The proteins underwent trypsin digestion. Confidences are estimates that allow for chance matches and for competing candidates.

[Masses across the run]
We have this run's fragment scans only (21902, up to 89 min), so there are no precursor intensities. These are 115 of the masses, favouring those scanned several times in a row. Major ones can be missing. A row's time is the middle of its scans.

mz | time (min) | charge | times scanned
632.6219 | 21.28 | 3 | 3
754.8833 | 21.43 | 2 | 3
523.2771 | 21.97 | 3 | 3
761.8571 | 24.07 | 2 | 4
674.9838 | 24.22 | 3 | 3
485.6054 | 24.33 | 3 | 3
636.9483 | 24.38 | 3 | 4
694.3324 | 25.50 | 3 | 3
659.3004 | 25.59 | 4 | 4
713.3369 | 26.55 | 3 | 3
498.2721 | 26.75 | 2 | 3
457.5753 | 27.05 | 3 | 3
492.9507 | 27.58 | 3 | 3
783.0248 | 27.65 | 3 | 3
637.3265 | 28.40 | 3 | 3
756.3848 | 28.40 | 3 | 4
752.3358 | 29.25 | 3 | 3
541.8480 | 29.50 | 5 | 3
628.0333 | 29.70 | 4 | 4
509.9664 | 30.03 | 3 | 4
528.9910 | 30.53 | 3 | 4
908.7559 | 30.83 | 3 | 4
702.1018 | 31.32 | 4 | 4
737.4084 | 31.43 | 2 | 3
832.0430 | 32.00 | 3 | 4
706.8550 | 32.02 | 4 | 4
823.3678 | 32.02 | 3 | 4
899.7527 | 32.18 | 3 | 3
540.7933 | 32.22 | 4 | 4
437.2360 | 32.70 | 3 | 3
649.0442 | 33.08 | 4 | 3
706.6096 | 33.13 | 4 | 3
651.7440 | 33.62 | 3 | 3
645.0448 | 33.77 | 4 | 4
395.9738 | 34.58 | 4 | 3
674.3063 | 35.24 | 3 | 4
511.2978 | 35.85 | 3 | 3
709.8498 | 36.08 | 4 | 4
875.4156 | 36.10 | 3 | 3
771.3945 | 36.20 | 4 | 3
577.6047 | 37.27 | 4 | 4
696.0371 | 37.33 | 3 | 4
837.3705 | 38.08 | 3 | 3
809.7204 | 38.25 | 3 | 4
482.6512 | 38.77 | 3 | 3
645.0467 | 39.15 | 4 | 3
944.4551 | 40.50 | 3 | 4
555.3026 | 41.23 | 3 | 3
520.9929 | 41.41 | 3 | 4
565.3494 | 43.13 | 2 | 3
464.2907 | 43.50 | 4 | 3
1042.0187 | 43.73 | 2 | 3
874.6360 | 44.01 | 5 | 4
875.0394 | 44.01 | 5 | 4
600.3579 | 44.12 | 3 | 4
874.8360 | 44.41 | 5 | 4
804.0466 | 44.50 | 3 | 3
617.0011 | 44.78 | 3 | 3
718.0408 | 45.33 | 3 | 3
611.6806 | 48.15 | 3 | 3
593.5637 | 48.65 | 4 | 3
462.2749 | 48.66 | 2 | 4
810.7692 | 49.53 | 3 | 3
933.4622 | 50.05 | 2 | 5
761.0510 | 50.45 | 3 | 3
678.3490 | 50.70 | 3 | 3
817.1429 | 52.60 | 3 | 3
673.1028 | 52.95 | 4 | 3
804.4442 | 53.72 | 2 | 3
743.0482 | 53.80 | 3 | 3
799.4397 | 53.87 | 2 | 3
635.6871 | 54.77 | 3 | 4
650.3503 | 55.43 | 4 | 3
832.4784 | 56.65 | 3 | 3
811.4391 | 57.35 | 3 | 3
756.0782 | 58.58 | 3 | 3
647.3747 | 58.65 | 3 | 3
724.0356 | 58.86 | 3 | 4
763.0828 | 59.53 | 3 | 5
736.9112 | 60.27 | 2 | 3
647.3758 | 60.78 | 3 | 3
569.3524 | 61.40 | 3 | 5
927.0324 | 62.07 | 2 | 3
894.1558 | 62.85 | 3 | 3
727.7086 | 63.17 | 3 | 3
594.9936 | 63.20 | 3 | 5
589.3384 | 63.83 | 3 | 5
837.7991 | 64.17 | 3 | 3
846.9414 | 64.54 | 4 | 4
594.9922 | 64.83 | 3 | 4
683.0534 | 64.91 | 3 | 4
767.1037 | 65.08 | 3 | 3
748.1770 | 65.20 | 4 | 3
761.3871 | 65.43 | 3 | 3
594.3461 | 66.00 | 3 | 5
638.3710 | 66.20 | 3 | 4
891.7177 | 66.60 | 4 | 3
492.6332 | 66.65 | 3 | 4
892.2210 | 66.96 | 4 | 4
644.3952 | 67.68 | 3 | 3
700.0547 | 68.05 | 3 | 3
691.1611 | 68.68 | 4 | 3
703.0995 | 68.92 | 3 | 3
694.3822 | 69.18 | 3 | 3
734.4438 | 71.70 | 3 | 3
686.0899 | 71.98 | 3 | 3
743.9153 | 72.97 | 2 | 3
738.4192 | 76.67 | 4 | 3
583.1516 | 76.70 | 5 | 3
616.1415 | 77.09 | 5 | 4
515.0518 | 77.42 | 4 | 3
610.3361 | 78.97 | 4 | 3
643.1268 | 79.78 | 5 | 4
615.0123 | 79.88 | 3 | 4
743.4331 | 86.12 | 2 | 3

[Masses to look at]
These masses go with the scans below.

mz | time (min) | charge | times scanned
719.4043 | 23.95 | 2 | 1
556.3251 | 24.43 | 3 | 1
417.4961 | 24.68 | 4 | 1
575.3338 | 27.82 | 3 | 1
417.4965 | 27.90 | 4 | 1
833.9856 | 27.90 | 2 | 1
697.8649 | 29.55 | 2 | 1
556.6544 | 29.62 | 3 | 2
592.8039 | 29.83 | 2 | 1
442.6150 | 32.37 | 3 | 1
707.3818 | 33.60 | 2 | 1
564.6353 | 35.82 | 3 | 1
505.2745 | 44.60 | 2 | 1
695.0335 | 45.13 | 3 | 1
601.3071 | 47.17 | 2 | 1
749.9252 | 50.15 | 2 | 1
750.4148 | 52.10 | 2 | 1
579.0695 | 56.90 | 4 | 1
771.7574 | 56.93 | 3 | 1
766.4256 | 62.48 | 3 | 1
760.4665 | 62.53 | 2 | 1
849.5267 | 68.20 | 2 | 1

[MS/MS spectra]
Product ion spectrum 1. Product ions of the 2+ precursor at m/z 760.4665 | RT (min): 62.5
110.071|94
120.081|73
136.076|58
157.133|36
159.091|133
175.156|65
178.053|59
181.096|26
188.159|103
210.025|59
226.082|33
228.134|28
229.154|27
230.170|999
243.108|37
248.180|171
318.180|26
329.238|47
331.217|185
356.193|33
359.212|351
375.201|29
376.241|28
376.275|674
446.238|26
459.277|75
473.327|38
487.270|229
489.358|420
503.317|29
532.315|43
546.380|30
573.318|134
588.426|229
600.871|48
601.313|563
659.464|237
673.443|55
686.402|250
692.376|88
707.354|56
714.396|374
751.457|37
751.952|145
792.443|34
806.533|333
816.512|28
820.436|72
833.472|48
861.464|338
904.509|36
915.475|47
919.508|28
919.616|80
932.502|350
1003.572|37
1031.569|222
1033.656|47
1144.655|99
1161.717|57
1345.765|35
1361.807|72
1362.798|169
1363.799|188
Best match: [TMT6plex]-EQNIFAVLK[TMT6plex]
How sure: 99%
Identified fragments:
ion	m/z
F immonium	120.081
internal NI	228.134
whole tag	230.170
internal QN	243.108
internal FAV	318.180
a1	331.217
internal QNI	356.193
b1	359.212
internal NIF	375.201
y1	376.275
internal NIFA	446.238
a2	459.277
b2	487.270
y2	489.358
a3	573.318
y3	588.426
b3	601.313
y4	659.464
a4	686.402
b4	714.396
prec-H2O^2+	751.457
prec-NH3^2+	751.952
y5	806.533
a5	833.472
b5	861.464
a6	904.509
b6-NH3	915.475
y6	919.616
b6	932.502
a7	1003.572
b7	1031.569
y7	1033.656
b8	1144.655
y8	1161.717

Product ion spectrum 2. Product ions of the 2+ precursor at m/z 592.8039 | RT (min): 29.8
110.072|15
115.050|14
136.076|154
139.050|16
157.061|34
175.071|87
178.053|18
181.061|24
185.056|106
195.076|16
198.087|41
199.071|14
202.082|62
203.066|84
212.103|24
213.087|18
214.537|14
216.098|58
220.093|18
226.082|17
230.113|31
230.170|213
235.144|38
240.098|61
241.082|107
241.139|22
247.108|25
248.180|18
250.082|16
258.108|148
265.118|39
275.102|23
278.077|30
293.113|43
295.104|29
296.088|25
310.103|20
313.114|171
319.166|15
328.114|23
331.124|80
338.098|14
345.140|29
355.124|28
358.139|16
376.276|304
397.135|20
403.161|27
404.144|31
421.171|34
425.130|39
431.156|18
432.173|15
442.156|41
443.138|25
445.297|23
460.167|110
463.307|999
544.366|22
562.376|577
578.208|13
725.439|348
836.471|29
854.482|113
Best match: DSQEYVSK[TMT6plex]
How sure: 99%
Identified fragments:
ion	m/z
Y immonium	136.076
a2	175.071
b2-H2O	185.056
internal SQ-H2O	198.087
b2	203.066
internal SQ	216.098
internal QE-CO	230.113
whole tag	230.170
internal QE-H2O	240.098
internal QE	258.108
internal EY-CO	265.118
internal EY-H2O	275.102
internal EY	293.113
b3-H2O	313.114
b3	331.124
internal SQE	345.140
y1	376.276
internal QEY-H2O	403.161
internal QEY	421.171
a4	432.173
b4-H2O	442.156
b4-NH3	443.138
y2-H2O	445.297
b4	460.167
y2	463.307
y3-H2O	544.366
y3	562.376
y4	725.439
y5-H2O	836.471
y5	854.482

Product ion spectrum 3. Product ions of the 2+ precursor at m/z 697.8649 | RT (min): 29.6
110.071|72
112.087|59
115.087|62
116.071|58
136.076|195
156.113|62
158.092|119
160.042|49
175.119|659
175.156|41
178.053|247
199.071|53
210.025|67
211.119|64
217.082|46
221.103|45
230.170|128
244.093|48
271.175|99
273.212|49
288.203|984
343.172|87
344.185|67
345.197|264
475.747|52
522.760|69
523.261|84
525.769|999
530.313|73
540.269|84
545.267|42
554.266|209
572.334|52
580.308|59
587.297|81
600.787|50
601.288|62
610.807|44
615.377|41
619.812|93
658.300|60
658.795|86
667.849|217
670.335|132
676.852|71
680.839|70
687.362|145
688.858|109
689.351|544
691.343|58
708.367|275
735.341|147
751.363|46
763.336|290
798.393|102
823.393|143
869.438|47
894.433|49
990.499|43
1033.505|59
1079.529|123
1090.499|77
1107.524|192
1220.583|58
Best match: [TMT6plex]-DARDQYEIR
How sure: 99%
Identified fragments:
ion	m/z
R-NH3 immonium	112.087
Y immonium	136.076
y1-NH3	158.092
y1	175.119
whole tag	230.170
internal DQ	244.093
y2-NH3	271.175
y2	288.203
internal ARD	343.172
b4^2+	344.185
b1	345.197
y8^2+	525.769
b7^2+	554.266
b3	572.334
y4	580.308
b8^2+	610.807
b4-NH3	670.335
b4	687.362
prec-H2O^2+	688.858
prec-NH3^2+	689.351
y5-NH3	691.343
y5	708.367
b5-NH3	798.393
y6	823.393
y8-NH3	1033.505
a7	1079.529
b7-NH3	1090.499
b7	1107.524

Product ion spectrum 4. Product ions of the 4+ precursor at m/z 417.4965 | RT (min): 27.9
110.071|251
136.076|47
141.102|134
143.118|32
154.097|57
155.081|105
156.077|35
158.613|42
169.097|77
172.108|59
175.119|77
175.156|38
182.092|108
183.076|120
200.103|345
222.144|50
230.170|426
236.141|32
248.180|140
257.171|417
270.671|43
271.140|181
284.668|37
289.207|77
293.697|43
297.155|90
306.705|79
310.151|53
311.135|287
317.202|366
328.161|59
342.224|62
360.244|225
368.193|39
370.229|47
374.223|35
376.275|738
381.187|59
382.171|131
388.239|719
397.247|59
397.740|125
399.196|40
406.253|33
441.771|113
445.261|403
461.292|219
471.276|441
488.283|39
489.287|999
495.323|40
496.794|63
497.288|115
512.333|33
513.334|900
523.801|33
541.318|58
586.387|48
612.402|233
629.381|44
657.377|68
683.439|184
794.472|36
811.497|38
Best match: [TMT6plex]-SATPAQAQAVHK[TMT6plex]
How sure: 99%
Identified fragments:
ion	m/z
H immonium	110.071
internal PA-CO	141.102
internal PA	169.097
internal AQ-CO	172.108
internal AQ	200.103
whole tag	230.170
y2^2+	257.171
internal AQA	271.140
a1	289.207
internal PAQ	297.155
y3^2+	306.705
b1	317.202
internal QAQ	328.161
y4^2+	342.224
a2	360.244
internal PAQA	368.193
b2-H2O	370.229
y1	376.275
b2	388.239
y5-NH3^2+	397.740
internal AQAQ	399.196
y5^2+	406.253
y6^2+	441.771
a3	461.292
b3-H2O	471.276
b3	489.287
y2-H2O	495.323
y7-NH3^2+	497.288
y2	513.334
y8^2+	541.318
y3	612.402
a5	629.381
b5	657.377
y4	683.439
y5-NH3	794.472
y5	811.497

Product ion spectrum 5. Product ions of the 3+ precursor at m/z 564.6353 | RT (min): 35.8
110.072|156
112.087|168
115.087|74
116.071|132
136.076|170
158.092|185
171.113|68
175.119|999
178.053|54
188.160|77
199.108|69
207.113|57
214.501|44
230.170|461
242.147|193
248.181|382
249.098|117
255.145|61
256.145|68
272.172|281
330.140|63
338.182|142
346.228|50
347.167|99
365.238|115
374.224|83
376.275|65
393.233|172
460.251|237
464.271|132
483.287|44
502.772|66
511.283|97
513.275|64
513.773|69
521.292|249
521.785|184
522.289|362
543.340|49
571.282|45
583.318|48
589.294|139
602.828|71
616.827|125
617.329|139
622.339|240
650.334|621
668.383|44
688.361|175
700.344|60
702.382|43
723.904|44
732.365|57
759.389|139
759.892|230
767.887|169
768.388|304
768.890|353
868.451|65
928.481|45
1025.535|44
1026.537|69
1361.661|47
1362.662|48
Best match: [TMT6plex]-YAGEPTRVEIGDR
How sure: 99%
Identified fragments:
ion	m/z
R-NH3 immonium	112.087
Y immonium	136.076
y1-NH3	158.092
internal IG	171.113
y1	175.119
internal PT	199.108
whole tag	230.170
y3-NH3	330.140
y3	347.167
a1	365.238
b1	393.233
y4	460.251
b2	464.271
b7^2+	502.772
y9-NH3^2+	513.275
y9-NH3^2+ iso1	513.773
b3	521.292
y9^2+	521.785
y5-H2O	571.282
internal PTRVE	583.318
y5	589.294
b9^2+	616.827
b9^2+ iso1	617.329
a4	622.339
b4	650.334
y6	688.361
b12^2+	759.389
b12^2+ iso1	759.892
y8-NH3	928.481
y9-NH3	1025.535

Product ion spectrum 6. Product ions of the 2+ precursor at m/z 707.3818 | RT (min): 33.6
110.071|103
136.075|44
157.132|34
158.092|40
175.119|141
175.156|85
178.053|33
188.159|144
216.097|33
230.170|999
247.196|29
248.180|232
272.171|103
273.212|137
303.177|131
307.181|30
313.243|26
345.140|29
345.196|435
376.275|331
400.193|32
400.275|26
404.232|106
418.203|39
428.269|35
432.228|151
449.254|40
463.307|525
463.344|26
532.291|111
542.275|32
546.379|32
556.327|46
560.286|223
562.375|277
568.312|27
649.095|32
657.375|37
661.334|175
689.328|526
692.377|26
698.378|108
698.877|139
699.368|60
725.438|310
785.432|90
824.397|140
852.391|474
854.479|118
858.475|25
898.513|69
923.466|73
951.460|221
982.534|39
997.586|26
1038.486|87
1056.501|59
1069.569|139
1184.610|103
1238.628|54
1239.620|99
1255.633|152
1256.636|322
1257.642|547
Compared with scan 2, the neutral mass is about 229.16 Da heavier. Shared peaks include that scan's y1, y2, y3, y4 and y5. Moved by the same mass: that scan's b2 to 432.228, b3 to 560.286, b4 to 689.328.
Best match: [TMT6plex]-DSQEYVSK[TMT6plex]
How sure: 99%
Identified fragments:
ion	m/z
Y immonium	136.075
internal SQ	216.097
whole tag	230.170
internal SQE	345.140
b1	345.196
y1	376.275
a2	404.232
b2	432.228
y2	463.307
a3	532.291
b3-H2O	542.275
b3	560.286
y3	562.375
a4	661.334
b4	689.328
prec-H2O^2+	698.378
prec-H2O^2+ iso1	698.877
y4	725.438
a5	824.397
b5	852.391
y5	854.479
a6	923.466
b6	951.460
y6	982.534
b7	1038.486
y7	1069.569

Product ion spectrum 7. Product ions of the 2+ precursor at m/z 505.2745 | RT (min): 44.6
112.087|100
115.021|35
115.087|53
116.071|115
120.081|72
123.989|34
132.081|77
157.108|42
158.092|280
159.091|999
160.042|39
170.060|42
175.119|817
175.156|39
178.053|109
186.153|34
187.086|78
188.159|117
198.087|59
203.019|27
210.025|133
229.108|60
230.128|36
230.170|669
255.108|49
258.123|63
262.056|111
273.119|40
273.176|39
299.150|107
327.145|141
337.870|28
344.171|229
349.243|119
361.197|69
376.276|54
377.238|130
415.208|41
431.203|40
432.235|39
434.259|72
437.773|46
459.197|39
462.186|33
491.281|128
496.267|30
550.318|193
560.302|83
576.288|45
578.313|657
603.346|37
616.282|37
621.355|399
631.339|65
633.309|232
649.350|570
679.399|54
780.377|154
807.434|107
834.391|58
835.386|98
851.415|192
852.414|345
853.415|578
Best match: [TMT6plex]-FGGSAWR
How sure: 99%
Identified fragments:
ion	m/z
R-NH3 immonium	112.087
F immonium	120.081
y1-H2O	157.108
y1-NH3	158.092
W immonium	159.091
y1	175.119
internal AW-CO	230.128
whole tag	230.170
internal AW	258.123
internal GGSA	273.119
y2-NH3	344.171
a1	349.243
y2	361.197
b1	377.238
y3-NH3	415.208
y3	432.235
b2	434.259
b3	491.281
prec-H2O^2+	496.267
a4	550.318
b4-H2O	560.302
y5	576.288
b4	578.313
y6-NH3	616.282
a5	621.355
b5-H2O	631.339
y6	633.309
b5	649.350

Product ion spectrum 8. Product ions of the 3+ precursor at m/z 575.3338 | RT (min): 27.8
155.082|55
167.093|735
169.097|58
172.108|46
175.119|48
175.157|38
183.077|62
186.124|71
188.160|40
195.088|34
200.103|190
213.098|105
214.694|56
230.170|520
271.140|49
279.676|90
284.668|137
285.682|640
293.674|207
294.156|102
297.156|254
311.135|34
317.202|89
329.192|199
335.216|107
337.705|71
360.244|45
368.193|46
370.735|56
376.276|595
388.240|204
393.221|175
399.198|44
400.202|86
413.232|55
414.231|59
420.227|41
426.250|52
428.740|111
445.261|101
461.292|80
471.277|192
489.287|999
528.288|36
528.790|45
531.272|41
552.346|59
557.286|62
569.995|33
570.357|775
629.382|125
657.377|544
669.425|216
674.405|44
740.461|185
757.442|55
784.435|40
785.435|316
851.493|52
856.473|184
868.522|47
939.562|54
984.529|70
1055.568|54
Against scan 4, the neutral mass is about 57.02 Da heavier. The peaks in common include that scan's b1, b2, b3, b5 and y1. Moved by the same mass, divided by the ion's charge: that scan's y2 to 570.357, y2^2+ to 285.682, y3 to 669.425, y3^2+ to 335.216, y4 to 740.461.
Best match: [TMT6plex]-SATPAQAQAVH[Carbamidomethyl]K[TMT6plex]
How sure: 90%
Identified fragments:
ion	m/z
internal PA	169.097
internal AQ-CO	172.108
internal AQ	200.103
whole tag	230.170
internal AQA	271.140
y2^2+	285.682
internal VH[Carbamidomethyl]	294.156
internal PAQ	297.156
b1	317.202
y3^2+	335.216
a2	360.244
internal PAQA	368.193
y4^2+	370.735
y1	376.276
b2	388.240
internal AQAQ	399.198
y5-NH3^2+	426.250
a3	461.292
b3-H2O	471.277
b3	489.287
y2-H2O	552.346
y2	570.357
a5	629.382
b5	657.377
y3	669.425
y4	740.461
a6	757.442
b6	785.435
y5-NH3	851.493
b7	856.473
y5	868.522
y6	939.562
b8	984.529
b9	1055.568

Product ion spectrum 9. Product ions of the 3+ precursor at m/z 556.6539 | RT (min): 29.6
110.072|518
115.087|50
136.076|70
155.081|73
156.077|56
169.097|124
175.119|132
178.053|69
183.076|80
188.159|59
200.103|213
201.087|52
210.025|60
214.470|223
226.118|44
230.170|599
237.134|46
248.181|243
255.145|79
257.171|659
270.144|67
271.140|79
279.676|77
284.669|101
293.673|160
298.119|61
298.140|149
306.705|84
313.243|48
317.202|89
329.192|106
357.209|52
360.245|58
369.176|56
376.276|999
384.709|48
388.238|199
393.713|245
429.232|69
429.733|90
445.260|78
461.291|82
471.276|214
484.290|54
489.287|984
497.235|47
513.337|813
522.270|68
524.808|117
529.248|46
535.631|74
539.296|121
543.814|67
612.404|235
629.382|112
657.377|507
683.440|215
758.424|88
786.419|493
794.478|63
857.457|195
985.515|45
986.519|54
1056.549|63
Relative to scan 4, this peptide measures about 0.98 Da heavier. The peaks in common include scan 4's b3, b5, y1, y2, y2^2+, y3, y3^2+ and y4.
Best match: [TMT6plex]-SATPAQ[Deamidated]AQAVHK[TMT6plex]
How sure: 99%
Identified fragments:
ion	m/z
H immonium	110.072
internal PA	169.097
internal AQ	200.103
internal AQ[Deamidated]	201.087
whole tag	230.170
internal VH	237.134
y2^2+	257.171
internal ATP	270.144
internal AQA	271.140
internal PAQ[Deamidated]	298.140
y3^2+	306.705
b1	317.202
a2	360.245
internal PAQ[Deamidated]A	369.176
y1	376.276
b2	388.238
a3	461.291
b3-H2O	471.276
b3	489.287
internal PAQ[Deamidated]AQ	497.235
y2	513.337
y3	612.404
a5	629.382
b5	657.377
y4	683.440
a6	758.424
b6	786.419
y5-NH3	794.478
b7	857.457
b8	985.515
b8 iso1	986.519
b9	1056.549

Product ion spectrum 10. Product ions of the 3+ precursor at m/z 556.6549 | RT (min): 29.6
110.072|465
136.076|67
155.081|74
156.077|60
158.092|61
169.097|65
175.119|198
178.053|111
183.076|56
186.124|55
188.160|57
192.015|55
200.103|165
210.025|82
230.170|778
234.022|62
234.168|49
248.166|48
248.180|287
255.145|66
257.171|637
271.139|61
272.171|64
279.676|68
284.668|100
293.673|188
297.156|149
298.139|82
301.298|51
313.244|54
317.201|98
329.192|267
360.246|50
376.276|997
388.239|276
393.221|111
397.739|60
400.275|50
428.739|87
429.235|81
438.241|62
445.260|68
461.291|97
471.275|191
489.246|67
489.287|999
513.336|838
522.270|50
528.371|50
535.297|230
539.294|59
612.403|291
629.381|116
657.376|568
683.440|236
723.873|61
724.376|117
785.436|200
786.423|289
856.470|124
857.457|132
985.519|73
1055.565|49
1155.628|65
The same precursor as scan 9 and at about the same time. A modification may sit on another residue here, which would move the fragments between the two sites. The peaks in common include that scan's b3, b5, b8, y1, y2, y2^2+, y3 and y4.
Best match: [TMT6plex]-SATPAQAQ[Deamidated]AVHK[TMT6plex]
How sure: 85%
Also possible: [TMT6plex]-SATPAQ[Deamidated]AQAVHK[TMT6plex] (5%)
Identified fragments (best match):
ion	m/z
H immonium	110.072
internal PA	169.097
internal AQ	200.103
whole tag	230.170
y2^2+	257.171
internal AQA	271.139
internal PAQ	297.156
b1	317.201
a2	360.246
y1	376.276
b2	388.239
a3	461.291
b3-H2O	471.275
b3	489.287
y2	513.336
y3	612.403
a5	629.381
b5	657.376
y4	683.440
b6	785.436
b7	856.470
b8	985.519
b10	1155.628

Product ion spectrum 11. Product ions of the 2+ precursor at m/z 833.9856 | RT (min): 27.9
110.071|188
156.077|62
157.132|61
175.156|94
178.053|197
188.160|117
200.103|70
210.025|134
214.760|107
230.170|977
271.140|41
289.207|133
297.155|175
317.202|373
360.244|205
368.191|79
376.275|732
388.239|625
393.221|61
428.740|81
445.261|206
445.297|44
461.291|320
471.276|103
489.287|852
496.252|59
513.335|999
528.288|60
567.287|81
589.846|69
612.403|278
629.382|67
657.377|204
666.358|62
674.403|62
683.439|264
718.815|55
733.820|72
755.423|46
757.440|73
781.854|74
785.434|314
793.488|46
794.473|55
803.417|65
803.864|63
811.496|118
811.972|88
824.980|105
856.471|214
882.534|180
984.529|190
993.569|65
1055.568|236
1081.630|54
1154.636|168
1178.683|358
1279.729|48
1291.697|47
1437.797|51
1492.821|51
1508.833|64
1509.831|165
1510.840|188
The same neutral mass as scan 4, in a different charge state and at about the same time. Shared peaks include scan 4's b2, b3, b5, y1, y2, y3, y4 and y5.
Best match: [TMT6plex]-SATPAQAQAVHK[TMT6plex]
How sure: 99%
Identified fragments:
ion	m/z
H immonium	110.071
internal AQ	200.103
whole tag	230.170
internal AQA	271.140
a1	289.207
internal PAQ	297.155
b1	317.202
a2	360.244
internal PAQA	368.191
y1	376.275
b2	388.239
a3	461.291
b3-H2O	471.276
b3	489.287
internal PAQAQ	496.252
y2	513.335
internal PAQAQA	567.287
y9^2+	589.846
y3	612.403
a5	629.382
b5	657.377
y4	683.439
a6	757.440
b6	785.434
y5-NH3	794.473
y5	811.496
prec-H2O^2+	824.980
b7	856.471
y6	882.534
b8	984.529
y7-NH3	993.569
b9	1055.568
y8	1081.630
b10	1154.636
y9	1178.683
y10	1279.729
b11	1291.697

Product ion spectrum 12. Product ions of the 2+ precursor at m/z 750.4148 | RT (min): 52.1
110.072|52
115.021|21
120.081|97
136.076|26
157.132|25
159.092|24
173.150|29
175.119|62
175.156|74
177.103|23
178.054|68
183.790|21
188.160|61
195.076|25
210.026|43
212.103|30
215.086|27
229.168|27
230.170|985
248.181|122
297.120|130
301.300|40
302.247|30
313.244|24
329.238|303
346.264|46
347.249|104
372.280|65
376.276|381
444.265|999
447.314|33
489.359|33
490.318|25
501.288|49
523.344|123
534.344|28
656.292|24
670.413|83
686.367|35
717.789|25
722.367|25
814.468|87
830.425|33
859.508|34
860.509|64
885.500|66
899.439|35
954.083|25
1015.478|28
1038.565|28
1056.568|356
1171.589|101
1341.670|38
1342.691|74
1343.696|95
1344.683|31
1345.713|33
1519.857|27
Best match: [TMT6plex]-VN[Deamidated]GNAGSFFK[TMT6plex]
How sure: 99%
Identified fragments:
ion	m/z
F immonium	120.081
whole tag	230.170
b1	329.238
y1	376.276
b2	444.265
b3	501.288
y2	523.344
y3	670.413
b5	686.367
y5	814.468
b7	830.425
y6	885.500
y8-H2O	1038.565
y8	1056.568
y9	1171.589

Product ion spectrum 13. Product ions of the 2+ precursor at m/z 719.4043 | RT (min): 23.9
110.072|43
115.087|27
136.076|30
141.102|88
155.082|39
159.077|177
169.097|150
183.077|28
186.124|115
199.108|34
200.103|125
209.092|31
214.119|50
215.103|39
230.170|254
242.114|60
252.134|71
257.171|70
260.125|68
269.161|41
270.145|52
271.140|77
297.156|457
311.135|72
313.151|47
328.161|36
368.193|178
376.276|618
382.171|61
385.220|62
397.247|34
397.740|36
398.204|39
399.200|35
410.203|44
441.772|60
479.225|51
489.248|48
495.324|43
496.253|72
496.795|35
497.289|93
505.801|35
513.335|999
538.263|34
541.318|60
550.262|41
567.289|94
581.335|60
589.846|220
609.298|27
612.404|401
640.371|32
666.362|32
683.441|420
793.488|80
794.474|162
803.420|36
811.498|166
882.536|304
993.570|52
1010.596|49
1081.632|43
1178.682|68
Relative to scan 11, this peptide measures about 229.16 Da lighter. Shared peaks include scan 11's y2, y3, y4, y5, y6, y8, y9 and y9^2+. Moved by the same mass: that scan's b2 to 159.077, b3 to 260.125.
Best match: SATPAQAQAVHK[TMT6plex]
How sure: 99%
Identified fragments:
ion	m/z
H immonium	110.072
internal PA-CO	141.102
b2	159.077
internal PA	169.097
internal TP	199.108
internal AQ	200.103
whole tag	230.170
b3-H2O	242.114
internal ATP-H2O	252.134
b3	260.125
internal ATP	270.145
internal AQA	271.140
internal PAQ	297.156
internal QAQ	328.161
internal PAQA	368.193
y1	376.276
internal TPAQ	398.204
internal AQAQ	399.200
b5-H2O	410.203
y6^2+	441.772
y2-H2O	495.324
internal PAQAQ	496.253
y7-NH3^2+	497.289
y7^2+	505.801
y2	513.335
b6-H2O	538.263
y8^2+	541.318
internal PAQAQA	567.289
y9-NH3^2+	581.335
y9^2+	589.846
b7-H2O	609.298
y3	612.404
y10^2+	640.371
y4	683.441
y5-NH3	794.474
y5	811.498
y6	882.536
y7-NH3	993.570
y7	1010.596
y8	1081.632
y9	1178.682

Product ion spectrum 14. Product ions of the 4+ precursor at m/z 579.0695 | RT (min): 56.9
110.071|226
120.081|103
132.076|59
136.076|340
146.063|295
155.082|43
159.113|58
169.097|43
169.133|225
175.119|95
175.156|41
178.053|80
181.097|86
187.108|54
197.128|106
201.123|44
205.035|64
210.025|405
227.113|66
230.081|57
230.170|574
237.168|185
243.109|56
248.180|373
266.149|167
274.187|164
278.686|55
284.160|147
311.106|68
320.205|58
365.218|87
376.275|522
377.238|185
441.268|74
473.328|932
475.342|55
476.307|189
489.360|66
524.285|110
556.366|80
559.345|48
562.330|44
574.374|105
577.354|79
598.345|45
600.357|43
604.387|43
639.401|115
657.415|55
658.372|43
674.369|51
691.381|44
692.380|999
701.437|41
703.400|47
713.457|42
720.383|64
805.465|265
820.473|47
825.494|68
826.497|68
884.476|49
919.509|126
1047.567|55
Best match: [TMT6plex]-FVTDLNQPVSVYM[Oxidation]TPK[TMT6plex]
How sure: 99%
Identified fragments:
ion	m/z
F immonium	120.081
Y immonium	136.076
internal VS-CO	159.113
internal VS-H2O	169.097
internal PV-CO	169.133
internal VS	187.108
internal PV	197.128
internal VT	201.123
whole tag	230.170
y2^2+	237.168
internal NQ	243.109
internal PVS-H2O	266.149
y3-H2O^2+	278.686
internal PVS	284.160
internal YM[Oxidation]	311.106
y1	376.275
b1	377.238
y2	473.328
b2	476.307
y3-H2O	556.366
b3-H2O	559.345
y3	574.374
b3	577.354
y4-CH4SO	657.415
b4-H2O	674.369
b4	692.380
y4-H2O	703.400
b5	805.465
y5-CH4SO	820.473
y5	884.476
b6	919.509
b7	1047.567

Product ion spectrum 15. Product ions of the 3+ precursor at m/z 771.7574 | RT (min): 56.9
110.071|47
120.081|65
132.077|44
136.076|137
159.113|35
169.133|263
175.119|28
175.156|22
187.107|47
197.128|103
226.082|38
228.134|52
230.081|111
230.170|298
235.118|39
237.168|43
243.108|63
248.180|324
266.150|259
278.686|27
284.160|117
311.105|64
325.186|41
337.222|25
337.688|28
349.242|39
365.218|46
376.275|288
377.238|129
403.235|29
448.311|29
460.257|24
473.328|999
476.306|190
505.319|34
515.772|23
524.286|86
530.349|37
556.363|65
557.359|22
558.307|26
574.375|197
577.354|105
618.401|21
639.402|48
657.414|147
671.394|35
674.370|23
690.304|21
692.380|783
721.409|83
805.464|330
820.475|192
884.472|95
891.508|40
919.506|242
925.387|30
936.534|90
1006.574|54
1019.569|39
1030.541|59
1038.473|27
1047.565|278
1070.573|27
Same neutral mass as scan 14, in a different charge state and at about the same time. The peaks in common include scan 14's b5, b6, b7, y1, y2, y2^2+, y3 and y5.
Best match: [TMT6plex]-FVTDLNQPVSVYM[Oxidation]TPK[TMT6plex]
How sure: 99%
Identified fragments:
ion	m/z
F immonium	120.081
Y immonium	136.076
internal VS-CO	159.113
internal PV-CO	169.133
internal VS	187.107
internal PV	197.128
internal LN	228.134
whole tag	230.170
y2^2+	237.168
internal NQ	243.108
internal PVS-H2O	266.150
y3-H2O^2+	278.686
internal PVS	284.160
internal YM[Oxidation]	311.105
internal QPV	325.186
a1	349.242
y1	376.275
b1	377.238
a2	448.311
y2	473.328
b2	476.306
y3-H2O	556.363
y3	574.375
b3	577.354
y4-CH4SO	657.414
b4-H2O	674.370
b4	692.380
y4	721.409
b5	805.464
y5-CH4SO	820.475
y5	884.472
a6	891.508
b6	919.506
y7-CH4SO	1006.574
a7	1019.569
b7-NH3	1030.541
b7	1047.565
y7	1070.573

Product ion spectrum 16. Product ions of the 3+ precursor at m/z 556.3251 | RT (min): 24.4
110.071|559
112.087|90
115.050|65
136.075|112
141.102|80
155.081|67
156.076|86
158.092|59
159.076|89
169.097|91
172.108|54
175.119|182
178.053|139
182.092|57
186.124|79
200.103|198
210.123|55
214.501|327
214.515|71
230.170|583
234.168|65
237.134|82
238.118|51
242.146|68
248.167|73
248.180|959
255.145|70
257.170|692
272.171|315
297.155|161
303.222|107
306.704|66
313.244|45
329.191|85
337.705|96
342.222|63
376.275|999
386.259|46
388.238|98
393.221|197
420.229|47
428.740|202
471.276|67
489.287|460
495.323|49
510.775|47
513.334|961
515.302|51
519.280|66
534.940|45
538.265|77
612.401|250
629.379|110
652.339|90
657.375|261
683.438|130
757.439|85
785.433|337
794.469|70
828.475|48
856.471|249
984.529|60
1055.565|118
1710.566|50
Same neutral mass as scan 11, in a different charge state, but 3 min earlier. Shared peaks include that scan's b6, b7, b8, b9, y1, y2, y3 and y4.
Best match: [TMT6plex]-SATPAQAQAVHK[TMT6plex]
How sure: 99%
Identified fragments:
ion	m/z
H immonium	110.071
internal PA-CO	141.102
internal PA	169.097
internal AQ-CO	172.108
internal AQ	200.103
whole tag	230.170
internal VH	237.134
y2^2+	257.170
internal PAQ	297.155
y3^2+	306.704
y4^2+	342.222
y1	376.275
b2	388.238
b3-H2O	471.276
b3	489.287
y2-H2O	495.323
y2	513.334
y3	612.401
a5	629.379
b5	657.375
y4	683.438
a6	757.439
b6	785.433
y5-NH3	794.469
a7	828.475
b7	856.471
b8	984.529
b9	1055.565

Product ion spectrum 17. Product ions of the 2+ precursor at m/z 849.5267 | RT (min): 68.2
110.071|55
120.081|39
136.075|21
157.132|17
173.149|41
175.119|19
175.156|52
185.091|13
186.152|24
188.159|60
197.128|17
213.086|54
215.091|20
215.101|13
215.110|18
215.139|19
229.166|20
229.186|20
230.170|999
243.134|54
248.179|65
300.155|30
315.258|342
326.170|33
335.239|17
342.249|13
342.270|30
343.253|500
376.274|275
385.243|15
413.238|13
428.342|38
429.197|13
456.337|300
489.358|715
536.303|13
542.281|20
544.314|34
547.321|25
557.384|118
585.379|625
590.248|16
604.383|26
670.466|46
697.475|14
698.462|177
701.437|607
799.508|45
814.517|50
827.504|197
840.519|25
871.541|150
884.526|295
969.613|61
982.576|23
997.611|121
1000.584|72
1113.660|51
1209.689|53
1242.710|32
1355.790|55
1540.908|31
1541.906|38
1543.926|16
Best match: [TMT6plex]-ILEIEGLPDLK[TMT6plex]
How sure: 99%
Identified fragments:
ion	m/z
internal PD-CO	185.091
internal PD	213.086
internal LE-CO	215.139
whole tag	230.170
internal LE	243.134
internal IEG	300.155
a1	315.258
internal LPD	326.170
b1	343.253
y1	376.274
internal IEGL	413.238
a2	428.342
internal EIEG	429.197
b2	456.337
y2	489.358
a3	557.384
b3	585.379
y3	604.383
a4	670.466
b4	698.462
y4	701.437
a5	799.508
y5	814.517
b5	827.504
prec-H2O^2+	840.519
y6	871.541
b6	884.526
a7	969.613
y7-H2O	982.576
b7	997.611
y7	1000.584
y8	1113.660
b9	1209.689
y9	1242.710
y10	1355.790

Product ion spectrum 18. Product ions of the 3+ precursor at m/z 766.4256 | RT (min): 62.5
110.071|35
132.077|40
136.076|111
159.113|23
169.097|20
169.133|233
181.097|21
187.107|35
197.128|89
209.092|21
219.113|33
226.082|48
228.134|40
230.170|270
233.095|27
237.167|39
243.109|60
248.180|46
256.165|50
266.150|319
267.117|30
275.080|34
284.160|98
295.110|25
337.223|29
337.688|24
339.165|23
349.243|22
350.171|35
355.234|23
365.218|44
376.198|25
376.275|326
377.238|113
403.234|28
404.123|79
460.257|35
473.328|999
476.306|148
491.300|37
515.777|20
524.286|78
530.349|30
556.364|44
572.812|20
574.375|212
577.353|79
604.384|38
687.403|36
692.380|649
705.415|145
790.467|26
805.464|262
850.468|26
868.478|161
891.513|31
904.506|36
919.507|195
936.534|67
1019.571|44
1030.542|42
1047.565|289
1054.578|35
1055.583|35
Against scan 14, this peptide measures about 15.99 Da lighter. The peaks in common include scan 14's b4, b5, b6, b7, y1, y2, y2^2+ and y3. Shifted by that mass: that scan's y5 to 868.478.
Best match: [TMT6plex]-FVTDLNQPVSVYMTPK[TMT6plex]
How sure: 99%
Identified fragments:
ion	m/z
Y immonium	136.076
internal VS-CO	159.113
internal VS-H2O	169.097
internal PV-CO	169.133
internal VS	187.107
internal PV	197.128
internal LN	228.134
whole tag	230.170
internal MT	233.095
y2^2+	237.167
internal NQ	243.109
internal PVS-H2O	266.150
internal YM-CO	267.117
internal PVS	284.160
internal YM	295.110
a1	349.243
internal SVY	350.171
y1	376.275
b1	377.238
y2	473.328
b2	476.306
y3-H2O	556.364
y3	574.375
b3	577.353
y4-H2O	687.403
b4	692.380
y4	705.415
b5	805.464
y5-H2O	850.468
y5	868.478
a6	891.513
b6	919.507
a7	1019.571
b7-NH3	1030.542
b7	1047.565
y7	1054.578
y7 iso1	1055.583

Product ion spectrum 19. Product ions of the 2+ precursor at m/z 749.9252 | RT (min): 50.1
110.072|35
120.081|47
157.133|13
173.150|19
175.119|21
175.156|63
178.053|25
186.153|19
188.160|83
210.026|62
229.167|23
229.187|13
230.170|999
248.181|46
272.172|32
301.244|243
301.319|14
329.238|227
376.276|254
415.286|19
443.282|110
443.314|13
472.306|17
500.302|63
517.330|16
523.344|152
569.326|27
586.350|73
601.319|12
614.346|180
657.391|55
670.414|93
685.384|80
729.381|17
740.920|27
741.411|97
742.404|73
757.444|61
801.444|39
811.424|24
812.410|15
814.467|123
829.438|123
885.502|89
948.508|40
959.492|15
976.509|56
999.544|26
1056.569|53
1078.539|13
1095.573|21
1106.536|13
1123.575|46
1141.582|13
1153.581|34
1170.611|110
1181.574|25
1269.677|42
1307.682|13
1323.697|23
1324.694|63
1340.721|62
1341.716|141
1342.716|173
Against scan 12, the neutral mass is about 0.98 Da lighter. Recurring here: that scan's b1, y1, y2, y3, y5, y6 and y8. Shifted by that mass: that scan's b2 to 443.282, b3 to 500.302, b5 to 685.384, b7 to 829.438, y9 to 1170.611.
Best match: [TMT6plex]-VNGNAGSFFK[TMT6plex]
How sure: 99%
Identified fragments:
ion	m/z
F immonium	120.081
whole tag	230.170
a1	301.244
b1	329.238
y1	376.276
a2	415.286
b2	443.282
a3	472.306
b3	500.302
y2	523.344
a4	586.350
b4	614.346
a5	657.391
y3	670.414
b5	685.384
prec-H2O^2+	740.920
prec-NH3^2+	741.411
b6	742.404
y4	757.444
a7	801.444
b7-H2O	811.424
b7-NH3	812.410
y5	814.467
b7	829.438
y6	885.502
a8	948.508
b8	976.509
y7	999.544
y8	1056.569
a9	1095.573
b9	1123.575
y9-NH3	1153.581
y9	1170.611

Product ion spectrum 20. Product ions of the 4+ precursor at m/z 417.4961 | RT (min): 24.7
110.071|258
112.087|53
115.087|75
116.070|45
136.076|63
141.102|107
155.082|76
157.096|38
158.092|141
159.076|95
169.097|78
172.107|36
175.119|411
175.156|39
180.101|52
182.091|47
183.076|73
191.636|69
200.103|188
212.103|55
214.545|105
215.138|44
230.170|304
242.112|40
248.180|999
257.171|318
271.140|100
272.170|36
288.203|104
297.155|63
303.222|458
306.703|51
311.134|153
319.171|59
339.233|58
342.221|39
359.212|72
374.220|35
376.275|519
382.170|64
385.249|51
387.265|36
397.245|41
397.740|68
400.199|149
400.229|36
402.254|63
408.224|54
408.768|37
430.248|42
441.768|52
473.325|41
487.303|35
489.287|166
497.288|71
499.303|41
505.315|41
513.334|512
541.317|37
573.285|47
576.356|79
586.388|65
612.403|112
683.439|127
Same neutral mass as scan 11, in a different charge state, but 3 min earlier. Recurring here: scan 11's b3, y1, y2, y3 and y4.
Best match: [TMT6plex]-SATPAQAQAVHK[TMT6plex]
How sure: 99%
Identified fragments:
ion	m/z
H immonium	110.071
whole tag	230.170
y2^2+	257.171
internal AQA	271.140
internal PAQ	297.155
y3^2+	306.703
y4^2+	342.221
y1	376.275
y5-NH3^2+	397.740
y6^2+	441.768
b3	489.287
y7-NH3^2+	497.288
y2	513.334
y8^2+	541.317
y3	612.403
y4	683.439

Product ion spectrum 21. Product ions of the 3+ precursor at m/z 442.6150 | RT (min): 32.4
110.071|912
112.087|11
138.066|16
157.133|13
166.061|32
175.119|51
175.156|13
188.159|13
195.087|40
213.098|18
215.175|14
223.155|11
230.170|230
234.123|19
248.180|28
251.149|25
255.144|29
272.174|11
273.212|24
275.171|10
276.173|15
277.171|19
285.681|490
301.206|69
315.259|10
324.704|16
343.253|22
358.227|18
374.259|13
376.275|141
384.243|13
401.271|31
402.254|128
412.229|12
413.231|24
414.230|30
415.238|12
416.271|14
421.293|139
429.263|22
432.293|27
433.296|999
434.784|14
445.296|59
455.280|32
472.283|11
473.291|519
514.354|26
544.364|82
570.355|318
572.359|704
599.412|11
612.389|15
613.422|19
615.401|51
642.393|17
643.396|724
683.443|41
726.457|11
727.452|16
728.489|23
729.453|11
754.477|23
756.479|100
Best match: [TMT6plex]-ATAVAIHGK[TMT6plex]
How sure: 99%
Identified fragments:
ion	m/z
H immonium	110.071
internal HG	195.087
internal IH-CO	223.155
whole tag	230.170
internal IH	251.149
a1	273.212
y3-NH3^2+	277.171
y3^2+	285.681
b1	301.206
a2	374.259
y1	376.275
b2-H2O	384.243
b2	402.254
y2-NH3	416.271
y2	433.296
a3	445.296
b3-H2O	455.280
b3	473.291
a4	544.364
y3	570.355
b4	572.359
a5	615.401
b5	643.396
y4	683.443
a6	728.489
y5	754.477
b6	756.479

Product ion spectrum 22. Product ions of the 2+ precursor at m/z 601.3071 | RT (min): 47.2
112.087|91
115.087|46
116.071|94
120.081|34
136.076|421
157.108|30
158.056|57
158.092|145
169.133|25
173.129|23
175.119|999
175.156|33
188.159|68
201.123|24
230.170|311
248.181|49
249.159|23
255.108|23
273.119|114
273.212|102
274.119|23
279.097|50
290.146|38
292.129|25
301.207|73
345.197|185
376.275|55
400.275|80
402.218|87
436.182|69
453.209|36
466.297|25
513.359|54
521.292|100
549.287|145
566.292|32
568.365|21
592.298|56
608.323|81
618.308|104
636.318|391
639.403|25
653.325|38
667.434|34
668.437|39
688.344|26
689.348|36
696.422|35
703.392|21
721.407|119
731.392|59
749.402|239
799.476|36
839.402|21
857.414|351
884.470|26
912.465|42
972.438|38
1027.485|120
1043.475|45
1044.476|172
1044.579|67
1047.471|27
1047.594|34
Best match: [TMT6plex]-DGFSLYDR
How sure: 99%
Identified fragments:
ion	m/z
R-NH3 immonium	112.087
F immonium	120.081
Y immonium	136.076
y1-H2O	157.108
y1-NH3	158.092
internal SL-CO	173.129
y1	175.119
internal SL	201.123
whole tag	230.170
y2-NH3	273.119
internal GFS-H2O	274.119
internal YD	279.097
y2	290.146
internal GFS	292.129
b1	345.197
b2	402.218
y3-NH3	436.182
y3	453.209
a3	521.292
b3	549.287
y4	566.292
prec-H2O^2+	592.298
a4	608.323
b4-H2O	618.308
b4	636.318
y5	653.325
a5	721.407
b5-H2O	731.392
b5	749.402
y7-H2O	839.402
y7	857.414
a6	884.470
b6	912.465
b7	1027.485

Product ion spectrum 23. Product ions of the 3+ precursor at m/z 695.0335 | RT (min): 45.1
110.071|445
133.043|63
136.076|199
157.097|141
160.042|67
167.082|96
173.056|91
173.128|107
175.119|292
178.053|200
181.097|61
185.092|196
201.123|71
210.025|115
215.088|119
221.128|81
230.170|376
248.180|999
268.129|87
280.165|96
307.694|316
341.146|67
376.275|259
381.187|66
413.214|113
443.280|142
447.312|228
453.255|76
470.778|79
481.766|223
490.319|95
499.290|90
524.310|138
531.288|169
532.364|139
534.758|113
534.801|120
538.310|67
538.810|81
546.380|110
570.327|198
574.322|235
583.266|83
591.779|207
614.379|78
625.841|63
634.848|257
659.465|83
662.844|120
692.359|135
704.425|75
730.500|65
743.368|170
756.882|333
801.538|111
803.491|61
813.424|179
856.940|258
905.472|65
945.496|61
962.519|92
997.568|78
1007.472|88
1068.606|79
Best match: [TMT6plex]-RLDYQGIYTPDQVER via the M+1 peak
How sure: 99%
Identified fragments:
ion	m/z
Y immonium	136.076
y1	175.119
whole tag	230.170
b3^2+	307.694
b5^2+	453.255
b6^2+	481.766
y4	531.288
b7^2+	538.310
b7^2+ iso1	538.810
b3	614.379
y6	743.368
b6-NH3	945.496
b6	962.519
y8	1007.472

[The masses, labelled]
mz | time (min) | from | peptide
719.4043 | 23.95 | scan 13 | SATPAQAQAVHK[TMT6plex]
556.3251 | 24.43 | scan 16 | [TMT6plex]-SATPAQAQAVHK[TMT6plex]
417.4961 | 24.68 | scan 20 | [TMT6plex]-SATPAQAQAVHK[TMT6plex]
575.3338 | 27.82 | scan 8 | [TMT6plex]-SATPAQAQAVH[Carbamidomethyl]K[TMT6plex]
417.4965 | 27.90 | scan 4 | [TMT6plex]-SATPAQAQAVHK[TMT6plex]
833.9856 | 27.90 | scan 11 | [TMT6plex]-SATPAQAQAVHK[TMT6plex]
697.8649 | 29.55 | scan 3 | [TMT6plex]-DARDQYEIR
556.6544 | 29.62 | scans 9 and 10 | [TMT6plex]-SATPAQ[Deamidated]AQAVHK[TMT6plex]
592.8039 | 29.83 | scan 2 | DSQEYVSK[TMT6plex]
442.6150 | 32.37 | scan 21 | [TMT6plex]-ATAVAIHGK[TMT6plex]
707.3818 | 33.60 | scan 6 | [TMT6plex]-DSQEYVSK[TMT6plex]
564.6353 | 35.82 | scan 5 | [TMT6plex]-YAGEPTRVEIGDR
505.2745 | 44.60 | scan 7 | [TMT6plex]-FGGSAWR
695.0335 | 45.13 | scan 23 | [TMT6plex]-RLDYQGIYTPDQVER via the M+1 peak
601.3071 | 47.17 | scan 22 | [TMT6plex]-DGFSLYDR
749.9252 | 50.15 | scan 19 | [TMT6plex]-VNGNAGSFFK[TMT6plex]
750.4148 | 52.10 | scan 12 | [TMT6plex]-VN[Deamidated]GNAGSFFK[TMT6plex]
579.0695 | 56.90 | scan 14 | [TMT6plex]-FVTDLNQPVSVYM[Oxidation]TPK[TMT6plex]
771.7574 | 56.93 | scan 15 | [TMT6plex]-FVTDLNQPVSVYM[Oxidation]TPK[TMT6plex]
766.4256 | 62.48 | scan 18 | [TMT6plex]-FVTDLNQPVSVYMTPK[TMT6plex]
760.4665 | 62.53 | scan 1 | [TMT6plex]-EQNIFAVLK[TMT6plex]
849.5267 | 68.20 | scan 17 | [TMT6plex]-ILEIEGLPDLK[TMT6plex]